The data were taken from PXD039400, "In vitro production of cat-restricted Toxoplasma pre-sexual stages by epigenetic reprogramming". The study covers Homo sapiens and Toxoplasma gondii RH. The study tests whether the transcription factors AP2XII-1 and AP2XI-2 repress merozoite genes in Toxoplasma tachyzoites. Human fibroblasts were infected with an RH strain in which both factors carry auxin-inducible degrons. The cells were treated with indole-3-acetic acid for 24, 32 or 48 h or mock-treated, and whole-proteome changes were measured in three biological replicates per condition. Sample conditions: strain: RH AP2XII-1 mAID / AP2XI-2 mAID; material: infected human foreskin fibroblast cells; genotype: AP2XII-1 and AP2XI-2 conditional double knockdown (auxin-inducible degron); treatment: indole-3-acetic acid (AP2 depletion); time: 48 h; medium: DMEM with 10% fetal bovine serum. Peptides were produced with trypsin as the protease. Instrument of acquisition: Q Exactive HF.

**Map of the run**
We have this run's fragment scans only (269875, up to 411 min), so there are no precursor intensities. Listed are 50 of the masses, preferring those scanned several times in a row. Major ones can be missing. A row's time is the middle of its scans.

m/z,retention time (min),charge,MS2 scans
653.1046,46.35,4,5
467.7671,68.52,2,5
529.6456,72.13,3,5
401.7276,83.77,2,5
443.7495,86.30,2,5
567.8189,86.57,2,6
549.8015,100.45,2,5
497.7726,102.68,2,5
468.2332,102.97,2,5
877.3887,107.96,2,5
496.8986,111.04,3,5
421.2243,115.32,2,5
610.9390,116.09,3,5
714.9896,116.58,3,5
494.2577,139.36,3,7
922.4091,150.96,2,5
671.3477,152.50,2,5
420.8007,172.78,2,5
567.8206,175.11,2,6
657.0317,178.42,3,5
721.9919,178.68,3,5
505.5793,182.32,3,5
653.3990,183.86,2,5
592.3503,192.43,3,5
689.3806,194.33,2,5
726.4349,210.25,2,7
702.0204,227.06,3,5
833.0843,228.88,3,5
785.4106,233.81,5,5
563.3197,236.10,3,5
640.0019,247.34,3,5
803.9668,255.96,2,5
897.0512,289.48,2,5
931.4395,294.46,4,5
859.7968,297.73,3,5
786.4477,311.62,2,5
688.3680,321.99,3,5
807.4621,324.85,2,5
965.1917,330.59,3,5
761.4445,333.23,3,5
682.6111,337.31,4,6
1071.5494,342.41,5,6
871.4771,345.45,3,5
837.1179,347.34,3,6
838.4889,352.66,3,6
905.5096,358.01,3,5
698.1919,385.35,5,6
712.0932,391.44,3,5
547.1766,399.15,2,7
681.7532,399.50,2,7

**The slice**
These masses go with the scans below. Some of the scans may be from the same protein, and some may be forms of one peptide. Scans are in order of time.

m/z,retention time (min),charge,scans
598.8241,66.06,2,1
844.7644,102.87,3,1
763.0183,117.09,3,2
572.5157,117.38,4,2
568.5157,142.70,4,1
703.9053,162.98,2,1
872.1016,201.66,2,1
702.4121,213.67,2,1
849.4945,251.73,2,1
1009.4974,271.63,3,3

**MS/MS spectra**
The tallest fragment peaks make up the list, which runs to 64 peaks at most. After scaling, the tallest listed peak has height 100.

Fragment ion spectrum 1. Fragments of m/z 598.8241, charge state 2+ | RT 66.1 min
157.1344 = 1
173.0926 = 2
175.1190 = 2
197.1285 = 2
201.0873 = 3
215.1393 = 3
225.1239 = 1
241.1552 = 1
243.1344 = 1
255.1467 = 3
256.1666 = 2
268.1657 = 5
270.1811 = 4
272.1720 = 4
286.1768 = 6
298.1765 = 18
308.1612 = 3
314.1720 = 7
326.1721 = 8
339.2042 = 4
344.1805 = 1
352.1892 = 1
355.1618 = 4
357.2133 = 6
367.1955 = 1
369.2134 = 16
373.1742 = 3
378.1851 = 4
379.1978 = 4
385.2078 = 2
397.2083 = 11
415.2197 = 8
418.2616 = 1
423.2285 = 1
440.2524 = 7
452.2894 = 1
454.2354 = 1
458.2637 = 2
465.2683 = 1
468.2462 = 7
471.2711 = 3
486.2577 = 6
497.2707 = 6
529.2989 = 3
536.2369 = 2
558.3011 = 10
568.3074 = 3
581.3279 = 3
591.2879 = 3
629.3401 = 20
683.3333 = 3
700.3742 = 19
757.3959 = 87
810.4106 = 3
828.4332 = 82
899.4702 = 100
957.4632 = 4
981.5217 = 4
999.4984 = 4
Proposed peptide: [Acetyl]-AAIAAGAASQAPR (confidence 99%)
Protein: Prefoldin subunit 5, putative (BN1205_100120, B9PJ06, Toxoplasma gondii)
Assigned peaks: y1+ 175.1190 | y2-NH3+ 255.1467 | AIA internal 256.1666 | a3+ 270.1811 | y2+ 272.1720 | b3+ 298.1765 | b4+ 369.2134 | y8++ 379.1978 | b5+ 440.2524 | y4+ 471.2711 | b6+ 497.2707 | y5+ 558.3011 | b7+ 568.3074 | y6+ 629.3401 | y7+ 700.3742 | y8+ 757.3959 | y9+ 828.4332 | y10+ 899.4702

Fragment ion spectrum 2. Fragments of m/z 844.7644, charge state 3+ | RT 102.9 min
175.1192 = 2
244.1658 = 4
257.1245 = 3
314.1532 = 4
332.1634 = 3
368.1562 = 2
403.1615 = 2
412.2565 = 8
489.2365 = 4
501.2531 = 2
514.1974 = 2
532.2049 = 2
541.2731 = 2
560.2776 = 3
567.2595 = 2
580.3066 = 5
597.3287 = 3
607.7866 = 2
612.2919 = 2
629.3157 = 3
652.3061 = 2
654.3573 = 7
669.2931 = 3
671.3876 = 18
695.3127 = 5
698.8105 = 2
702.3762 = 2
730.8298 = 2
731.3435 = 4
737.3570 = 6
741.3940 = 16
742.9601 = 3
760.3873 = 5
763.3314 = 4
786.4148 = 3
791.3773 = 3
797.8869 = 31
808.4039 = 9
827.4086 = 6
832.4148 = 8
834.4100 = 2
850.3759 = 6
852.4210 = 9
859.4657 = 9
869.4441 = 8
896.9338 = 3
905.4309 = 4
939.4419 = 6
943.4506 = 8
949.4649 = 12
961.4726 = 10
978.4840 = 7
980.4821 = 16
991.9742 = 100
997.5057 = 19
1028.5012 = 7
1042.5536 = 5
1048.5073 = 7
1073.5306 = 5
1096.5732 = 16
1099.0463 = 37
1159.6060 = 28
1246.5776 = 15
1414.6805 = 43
Proposed peptide: YFQQQLMLQQQVQQSGGQPAPK (confidence 99%)
Protein: Prefoldin subunit 5, putative (BN1205_100120, B9PJ06, Toxoplasma gondii)
Assigned peaks: y2+ 244.1658 | y4+ 412.2565 | QQLM internal 501.2531 | b4+ 567.2595 | y6-NH3+ 580.3066 | y6+ 597.3287 | y7+ 654.3573 | b5+ 695.3127 | y8+ 741.3940 | b6-NH3+ 791.3773 | b6+ 808.4039 | y9-NH3+ 852.4210 | y9+ 869.4441 | b7+ 939.4419 | y10-NH3+ 980.4821 | y10+ 997.5057 | y11+ 1096.5732

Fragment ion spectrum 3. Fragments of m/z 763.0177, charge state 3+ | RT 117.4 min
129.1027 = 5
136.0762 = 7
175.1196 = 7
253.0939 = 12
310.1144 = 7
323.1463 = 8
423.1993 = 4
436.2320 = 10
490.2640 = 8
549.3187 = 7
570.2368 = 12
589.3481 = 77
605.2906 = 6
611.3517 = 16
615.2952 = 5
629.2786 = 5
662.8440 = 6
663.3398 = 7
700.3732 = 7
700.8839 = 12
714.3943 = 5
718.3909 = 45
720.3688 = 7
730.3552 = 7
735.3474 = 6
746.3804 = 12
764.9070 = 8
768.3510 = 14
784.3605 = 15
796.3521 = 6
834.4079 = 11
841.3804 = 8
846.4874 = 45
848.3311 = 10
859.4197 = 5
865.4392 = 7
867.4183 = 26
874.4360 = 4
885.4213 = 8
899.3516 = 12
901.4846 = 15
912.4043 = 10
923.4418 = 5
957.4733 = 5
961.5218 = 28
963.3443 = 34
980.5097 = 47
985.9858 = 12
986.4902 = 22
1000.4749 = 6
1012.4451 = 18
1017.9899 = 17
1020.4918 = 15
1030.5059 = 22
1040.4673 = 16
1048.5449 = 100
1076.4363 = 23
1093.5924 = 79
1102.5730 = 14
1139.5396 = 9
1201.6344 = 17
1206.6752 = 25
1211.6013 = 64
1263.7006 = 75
Proposed peptide: DHGLM[Oxidation]YDDLYSDKEPVFAR (confidence 99%)
Protein: Ubiquinol-cytochrome c reductase (BN1205_082510, B9PTW7, Toxoplasma gondii)
Assigned peaks: imm(Y) 136.0762 | y1+ 175.1196 | b2+ 253.0939 | b3+ 310.1144 | b4+ 423.1993 | b5+ 570.2368 | y5+ 589.3481 | y11++ 662.8440 | y11++ 13C 663.3398 | y6-H2O+ 700.3732 | y6+ 718.3909 | y12++ 720.3688 | y7+ 846.4874 | b7+ 848.3311 | y14++ 859.4197 | b8-CH4SO+ 899.3516 | y8+ 961.5218 | b8+ 963.3443 | y17-CH4SO++ 985.9858 | y17-CH4SO++ 13C 986.4902 | b17-H2O++ 1012.4451 | y17++ 1017.9899 | y9+ 1048.5449 | b9+ 1076.4363 | y10+ 1211.6013

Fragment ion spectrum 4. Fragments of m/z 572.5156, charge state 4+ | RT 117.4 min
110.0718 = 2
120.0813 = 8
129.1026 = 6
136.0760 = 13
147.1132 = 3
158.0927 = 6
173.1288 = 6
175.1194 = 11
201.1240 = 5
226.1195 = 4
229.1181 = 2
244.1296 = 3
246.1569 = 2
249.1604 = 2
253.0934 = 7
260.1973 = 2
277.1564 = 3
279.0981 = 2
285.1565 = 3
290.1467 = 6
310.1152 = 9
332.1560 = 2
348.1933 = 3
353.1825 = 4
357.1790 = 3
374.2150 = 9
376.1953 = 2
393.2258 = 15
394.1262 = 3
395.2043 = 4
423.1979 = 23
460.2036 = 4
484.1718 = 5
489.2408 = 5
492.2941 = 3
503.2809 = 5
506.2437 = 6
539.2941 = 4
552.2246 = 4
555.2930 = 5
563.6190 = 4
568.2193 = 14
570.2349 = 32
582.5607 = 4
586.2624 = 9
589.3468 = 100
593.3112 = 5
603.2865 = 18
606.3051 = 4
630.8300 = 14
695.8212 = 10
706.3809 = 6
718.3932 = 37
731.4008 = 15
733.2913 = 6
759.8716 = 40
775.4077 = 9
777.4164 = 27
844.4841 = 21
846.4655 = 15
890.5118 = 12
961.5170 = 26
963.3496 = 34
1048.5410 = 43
The same neutral mass as scan 3, at another charge and at about the same time. Recurring here: that scan's b4+, b5+, b8+, y1+, y5+, y6+, y8+ and y9+.
Proposed peptide: DHGLM[Oxidation]YDDLYSDKEPVFAR (confidence 99%)
Protein: Ubiquinol-cytochrome c reductase (BN1205_082510, B9PTW7, Toxoplasma gondii)
Assigned peaks: imm(H) 110.0718 | imm(F) 120.0813 | imm(Y) 136.0760 | y1-NH3+ 158.0927 | y1+ 175.1194 | DL-CO internal 201.1240 | DL internal 229.1181 | DK internal 244.1296 | y2+ 246.1569 | LY-CO internal 249.1604 | b2+ 253.0934 | LY internal 277.1564 | YD internal 279.0981 | b3+ 310.1152 | y3-NH3+ 376.1953 | y3+ 393.2258 | YDD internal 394.1262 | a4+ 395.2043 | b4+ 423.1979 | SDKE internal 460.2036 | y4+ 492.2941 | b5-H2O+ 552.2246 | b5+ 570.2349 | y5+ 589.3468 | y10++ 606.3051 | y6+ 718.3932 | b6+ 733.2913 | y8+ 961.5170 | b8+ 963.3496 | y9+ 1048.5410

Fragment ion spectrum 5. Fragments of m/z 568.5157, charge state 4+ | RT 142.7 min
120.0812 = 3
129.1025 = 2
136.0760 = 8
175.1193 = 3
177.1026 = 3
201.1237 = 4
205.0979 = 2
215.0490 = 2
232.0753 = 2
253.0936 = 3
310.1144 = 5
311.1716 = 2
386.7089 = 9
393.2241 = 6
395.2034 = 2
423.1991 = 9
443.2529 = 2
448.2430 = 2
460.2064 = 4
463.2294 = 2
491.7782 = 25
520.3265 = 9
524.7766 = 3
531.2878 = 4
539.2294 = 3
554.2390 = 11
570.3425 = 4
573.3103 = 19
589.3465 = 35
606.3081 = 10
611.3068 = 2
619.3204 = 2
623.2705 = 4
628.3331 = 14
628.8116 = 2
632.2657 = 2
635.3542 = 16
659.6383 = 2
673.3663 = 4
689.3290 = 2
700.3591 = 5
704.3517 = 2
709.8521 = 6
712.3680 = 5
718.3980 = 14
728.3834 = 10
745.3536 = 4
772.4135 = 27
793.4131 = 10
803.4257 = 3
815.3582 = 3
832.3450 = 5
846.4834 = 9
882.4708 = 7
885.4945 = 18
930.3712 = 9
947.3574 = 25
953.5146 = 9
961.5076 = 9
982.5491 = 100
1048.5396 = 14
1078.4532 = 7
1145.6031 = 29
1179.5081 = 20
Against scan 3, this peptide measures about 16.00 Da lighter. The peaks in common include that scan's b2+, b3+, b4+, y1+, y5+, y7+, y8+ and y9+. Moved by the same mass: that scan's b5+ to 554.2390, b8+ to 947.3574.
Proposed peptide: DHGLMYDDLYSDKEPVFAR (confidence 99%)
Protein: Ubiquinol-cytochrome c reductase (BN1205_082510, B9PTW7, Toxoplasma gondii)
Assigned peaks: imm(F) 120.0812 | imm(Y) 136.0760 | y1+ 175.1193 | b2+ 253.0936 | b3+ 310.1144 | y3+ 393.2241 | a4+ 395.2034 | b4+ 423.1991 | SDKE internal 460.2064 | y9++ 524.7766 | b5+ 554.2390 | y5+ 589.3465 | y10++ 606.3081 | y7+ 846.4834 | b8+ 947.3574 | y8+ 961.5076 | y9+ 1048.5396

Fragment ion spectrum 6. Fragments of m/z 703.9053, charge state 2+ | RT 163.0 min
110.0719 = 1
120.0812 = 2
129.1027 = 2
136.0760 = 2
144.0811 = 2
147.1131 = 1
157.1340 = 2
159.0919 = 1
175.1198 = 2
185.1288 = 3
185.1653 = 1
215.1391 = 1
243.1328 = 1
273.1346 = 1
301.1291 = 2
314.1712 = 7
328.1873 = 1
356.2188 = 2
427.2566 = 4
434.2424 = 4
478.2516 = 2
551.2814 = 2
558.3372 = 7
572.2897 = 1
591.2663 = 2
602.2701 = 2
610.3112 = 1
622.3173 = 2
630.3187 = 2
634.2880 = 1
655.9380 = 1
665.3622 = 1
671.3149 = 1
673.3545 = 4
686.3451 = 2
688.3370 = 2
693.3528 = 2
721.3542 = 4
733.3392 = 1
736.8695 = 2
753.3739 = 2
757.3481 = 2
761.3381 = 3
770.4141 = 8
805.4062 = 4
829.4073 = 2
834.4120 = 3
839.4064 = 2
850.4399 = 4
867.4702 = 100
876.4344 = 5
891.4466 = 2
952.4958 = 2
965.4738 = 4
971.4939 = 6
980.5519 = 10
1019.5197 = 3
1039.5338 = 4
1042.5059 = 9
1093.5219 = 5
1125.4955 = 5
Proposed peptide: ALELLPPDIQAAR (confidence 99%)
Protein: Ubiquinol-cytochrome c reductase (BN1205_082510, B9PTW7, Toxoplasma gondii)
Assigned peaks: a2+ 157.1340 | y1+ 175.1198 | b2+ 185.1288 | LE-CO internal 215.1391 | LE internal 243.1328 | b3+ 314.1712 | LEL internal 356.2188 | b4+ 427.2566 | y8++ 434.2424 | PPDIQ internal 551.2814 | y5+ 558.3372 | PPDIQA internal 622.3173 | y7+ 770.4141 | y8-NH3+ 850.4399 | y8+ 867.4702 | y9+ 980.5519

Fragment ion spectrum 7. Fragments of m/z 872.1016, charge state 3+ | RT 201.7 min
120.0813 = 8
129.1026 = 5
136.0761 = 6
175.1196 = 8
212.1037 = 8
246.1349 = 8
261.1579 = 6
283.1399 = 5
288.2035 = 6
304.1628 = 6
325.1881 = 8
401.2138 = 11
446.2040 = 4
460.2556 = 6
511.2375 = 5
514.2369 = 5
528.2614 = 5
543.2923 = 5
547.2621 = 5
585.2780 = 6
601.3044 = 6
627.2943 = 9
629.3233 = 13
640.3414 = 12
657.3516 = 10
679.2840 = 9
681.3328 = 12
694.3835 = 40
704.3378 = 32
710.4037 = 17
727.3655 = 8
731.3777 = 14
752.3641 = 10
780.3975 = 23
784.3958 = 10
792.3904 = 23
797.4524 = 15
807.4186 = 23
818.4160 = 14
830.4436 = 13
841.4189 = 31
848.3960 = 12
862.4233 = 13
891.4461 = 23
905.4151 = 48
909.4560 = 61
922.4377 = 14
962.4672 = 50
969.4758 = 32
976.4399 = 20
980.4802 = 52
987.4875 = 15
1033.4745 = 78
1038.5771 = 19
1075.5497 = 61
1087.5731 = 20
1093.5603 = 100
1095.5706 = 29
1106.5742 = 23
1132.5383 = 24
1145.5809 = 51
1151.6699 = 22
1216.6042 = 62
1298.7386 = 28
Proposed peptide: EPGEHFLVALPNLYGAGGSPM[Oxidation]QAGGK as its M+1 isotope (confidence 85%)
Protein: Ubiquinol-cytochrome c reductase (BN1205_082510, B9PTW7, Toxoplasma gondii)
Assigned peaks: imm(F) 120.0813 | y1-H2O+ 129.1026 | imm(Y) 136.0761 | PN internal 212.1037 | y3+ 261.1579 | LPN internal 325.1881 | y5+ 460.2556 | y6-CH4SO+ 543.2923 | y7-CH4SO+ 640.3414 | b6-H2O+ 679.2840 | PGEHFL internal 681.3328 | y7+ 704.3378 | y9-CH4SO+ 784.3958 | y10-CH4SO+ 841.4189 | y9+ 848.3960 | b8-H2O+ 891.4461 | y10+ 905.4151 | b8+ 909.4560 | b9-H2O+ 962.4672 | y12-CH4SO+ 969.4758 | y11+ 976.4399 | b9+ 980.4802 | y12+ 1033.4745 | b10-H2O+ 1075.5497 | b10+ 1093.5603 | b22-H2O++ 1132.5383

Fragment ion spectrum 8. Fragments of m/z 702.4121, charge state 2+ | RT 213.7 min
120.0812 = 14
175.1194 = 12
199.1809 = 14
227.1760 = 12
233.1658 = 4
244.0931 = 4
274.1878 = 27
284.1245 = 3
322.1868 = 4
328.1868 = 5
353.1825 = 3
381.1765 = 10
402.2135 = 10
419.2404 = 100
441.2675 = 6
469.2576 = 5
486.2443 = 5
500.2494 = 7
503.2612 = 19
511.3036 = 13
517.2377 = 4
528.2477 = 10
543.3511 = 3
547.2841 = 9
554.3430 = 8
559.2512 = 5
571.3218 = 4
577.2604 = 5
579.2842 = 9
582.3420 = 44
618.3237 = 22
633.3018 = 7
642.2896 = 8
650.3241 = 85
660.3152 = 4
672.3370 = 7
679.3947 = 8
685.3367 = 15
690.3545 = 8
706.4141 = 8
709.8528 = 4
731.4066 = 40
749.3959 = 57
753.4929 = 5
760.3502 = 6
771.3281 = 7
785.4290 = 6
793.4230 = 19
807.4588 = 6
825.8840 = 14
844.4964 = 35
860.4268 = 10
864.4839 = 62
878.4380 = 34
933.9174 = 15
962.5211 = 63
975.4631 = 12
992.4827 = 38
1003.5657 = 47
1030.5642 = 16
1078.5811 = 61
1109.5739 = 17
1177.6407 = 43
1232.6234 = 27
Proposed peptide: LLVDVGTGFLIEK (confidence 99%)
Protein: Prefoldin subunit 5, putative (BN1205_100120, B9PJ06, Toxoplasma gondii)
Assigned peaks: imm(F) 120.0812 | a2+ 199.1809 | b2+ 227.1760 | b4+ 441.2675 | y6+ 706.4141 | y7+ 807.4588 | y8+ 864.4839 | y10+ 1078.5811 | y11+ 1177.6407
Likely interfering peptide: AVSDWLIASVEGR (2+), giving y1+ 175.1194 | y5+ 547.2841 | b5+ 559.2512 | y6+ 618.3237 | b6+ 672.3370 | y7+ 731.4066 | y9+ 1030.5642 | y11+ 1232.6234

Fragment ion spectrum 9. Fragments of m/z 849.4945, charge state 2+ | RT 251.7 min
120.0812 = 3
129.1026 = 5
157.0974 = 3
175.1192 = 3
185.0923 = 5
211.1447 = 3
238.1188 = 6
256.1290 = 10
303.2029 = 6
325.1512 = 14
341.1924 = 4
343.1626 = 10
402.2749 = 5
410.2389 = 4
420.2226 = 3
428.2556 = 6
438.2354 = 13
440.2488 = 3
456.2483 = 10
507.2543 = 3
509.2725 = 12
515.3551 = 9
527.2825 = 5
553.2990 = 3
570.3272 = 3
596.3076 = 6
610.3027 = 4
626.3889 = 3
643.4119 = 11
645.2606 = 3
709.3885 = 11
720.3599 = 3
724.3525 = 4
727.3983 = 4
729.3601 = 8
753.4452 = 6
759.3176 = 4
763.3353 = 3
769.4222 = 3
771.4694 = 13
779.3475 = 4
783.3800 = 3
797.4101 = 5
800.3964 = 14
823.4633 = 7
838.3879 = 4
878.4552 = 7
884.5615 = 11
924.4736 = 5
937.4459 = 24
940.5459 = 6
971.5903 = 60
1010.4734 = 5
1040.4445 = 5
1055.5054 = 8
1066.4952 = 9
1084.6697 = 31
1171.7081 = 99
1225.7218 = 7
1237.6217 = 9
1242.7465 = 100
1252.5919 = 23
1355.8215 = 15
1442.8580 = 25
Proposed peptide: SPASLASLSLQQLVGVK (confidence 99%)
Protein: Prefoldin subunit 5, putative (BN1205_100120, B9PJ06, Toxoplasma gondii)
Assigned peaks: y1-H2O+ 129.1026 | a2+ 157.0974 | b2+ 185.0923 | b3-H2O+ 238.1188 | b3+ 256.1290 | y3+ 303.2029 | b4-H2O+ 325.1512 | b4+ 343.1626 | y4+ 402.2749 | b5-H2O+ 438.2354 | PASLA internal 440.2488 | b5+ 456.2483 | b6-H2O+ 509.2725 | y5+ 515.3551 | b6+ 527.2825 | b7-H2O+ 596.3076 | y6-NH3+ 626.3889 | y6+ 643.4119 | b8-H2O+ 709.3885 | b8+ 727.3983 | y7+ 771.4694 | y8+ 884.5615 | y9+ 971.5903 | y10+ 1084.6697 | y11+ 1171.7081 | y12-NH3+ 1225.7218 | y12+ 1242.7465 | y13+ 1355.8215 | y14+ 1442.8580

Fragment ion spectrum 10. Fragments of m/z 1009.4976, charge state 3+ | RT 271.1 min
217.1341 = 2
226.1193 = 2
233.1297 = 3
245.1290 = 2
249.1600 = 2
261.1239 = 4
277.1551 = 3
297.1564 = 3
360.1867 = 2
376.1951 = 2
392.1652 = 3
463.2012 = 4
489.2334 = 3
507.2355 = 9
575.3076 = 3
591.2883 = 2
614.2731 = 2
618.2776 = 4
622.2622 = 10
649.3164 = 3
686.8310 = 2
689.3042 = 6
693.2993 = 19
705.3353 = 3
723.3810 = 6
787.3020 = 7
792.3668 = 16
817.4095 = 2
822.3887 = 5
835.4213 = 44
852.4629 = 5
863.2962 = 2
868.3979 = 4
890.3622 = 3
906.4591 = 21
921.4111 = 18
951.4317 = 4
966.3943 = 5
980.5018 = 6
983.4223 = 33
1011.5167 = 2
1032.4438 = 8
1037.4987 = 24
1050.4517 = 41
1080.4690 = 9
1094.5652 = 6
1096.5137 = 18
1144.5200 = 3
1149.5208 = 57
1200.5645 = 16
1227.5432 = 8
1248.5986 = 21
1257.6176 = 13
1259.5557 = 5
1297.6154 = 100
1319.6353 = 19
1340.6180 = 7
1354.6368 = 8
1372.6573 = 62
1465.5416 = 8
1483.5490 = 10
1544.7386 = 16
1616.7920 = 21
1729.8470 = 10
Proposed peptide: LYLPVHEQNYDPFIPYMAPYVEEAK (confidence 99%)
Protein: Ubiquinol-cytochrome c reductase (BN1205_082510, B9PTW7, Toxoplasma gondii)
Assigned peaks: PF-CO internal 217.1341 | PY-CO internal 233.1297 | PF internal 245.1290 | a2+ 249.1600 | PY internal 261.1239 | b2+ 277.1551 | PYM internal 392.1652 | PYMA internal 463.2012 | PYVE internal 489.2334 | y5+ 575.3076 | PVHEQ internal 591.2883 | PYVEE internal 618.2776 | y11++ 649.3164 | b11++ 686.8310 | PVHEQN internal 705.3353 | y7-H2O+ 817.4095 | y7+ 835.4213 | b7+ 852.4629 | y8+ 906.4591 | y9+ 1037.4987 | b9+ 1094.5652 | y10+ 1200.5645 | b10+ 1257.6176 | y11+ 1297.6154 | b11-H2O+ 1354.6368 | b11+ 1372.6573 | b13+ 1616.7920 | b14+ 1729.8470
Likely interfering peptide: GDTEAQSGTGDDSDFPQAVVEEVADMSGGR (3+), giving y4+ 376.1951 | y5+ 507.2355 | y6+ 622.2622 | y7+ 693.2993 | y8+ 792.3668 | y9+ 921.4111 | y10+ 1050.4517 | y11+ 1149.5208 | y12+ 1248.5986 | y13+ 1319.6353 | b15+ 1483.5490 | y15+ 1544.7386

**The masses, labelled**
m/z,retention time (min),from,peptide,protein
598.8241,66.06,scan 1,[Acetyl]-AAIAAGAASQAPR,"Prefoldin subunit 5, putative (B9PJ06)"
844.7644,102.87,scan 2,YFQQQLMLQQQVQQSGGQPAPK,"Prefoldin subunit 5, putative (B9PJ06)"
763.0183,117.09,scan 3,DHGLM[Oxidation]YDDLYSDKEPVFAR,Ubiquinol-cytochrome c reductase (B9PTW7)
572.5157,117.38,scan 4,DHGLM[Oxidation]YDDLYSDKEPVFAR,Ubiquinol-cytochrome c reductase (B9PTW7)
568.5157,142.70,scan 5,DHGLMYDDLYSDKEPVFAR,Ubiquinol-cytochrome c reductase (B9PTW7)
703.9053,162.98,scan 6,ALELLPPDIQAAR,Ubiquinol-cytochrome c reductase (B9PTW7)
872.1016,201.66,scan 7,EPGEHFLVALPNLYGAGGSPM[Oxidation]QAGGK as its M+1 isotope,Ubiquinol-cytochrome c reductase (B9PTW7)
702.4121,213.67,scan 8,LLVDVGTGFLIEK,"Prefoldin subunit 5, putative (B9PJ06)"
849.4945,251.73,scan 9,SPASLASLSLQQLVGVK,"Prefoldin subunit 5, putative (B9PJ06)"
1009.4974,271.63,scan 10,LYLPVHEQNYDPFIPYMAPYVEEAK,Ubiquinol-cytochrome c reductase (B9PTW7)

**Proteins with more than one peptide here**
- Scans 1, 2, 8 and 9: 4 peptides of Prefoldin subunit 5, putative (BN1205_100120, B9PJ06, Toxoplasma gondii). These scans cover residues 2-31, 100-112 and 157-178 of its 178 residues.
- Scans 3, 4, 5, 6, 7 and 10: 4 peptides of Ubiquinol-cytochrome c reductase (BN1205_082510, B9PTW7, Toxoplasma gondii). These scans cover residues 71-102, 117-141 and 172-197 of its 234 residues.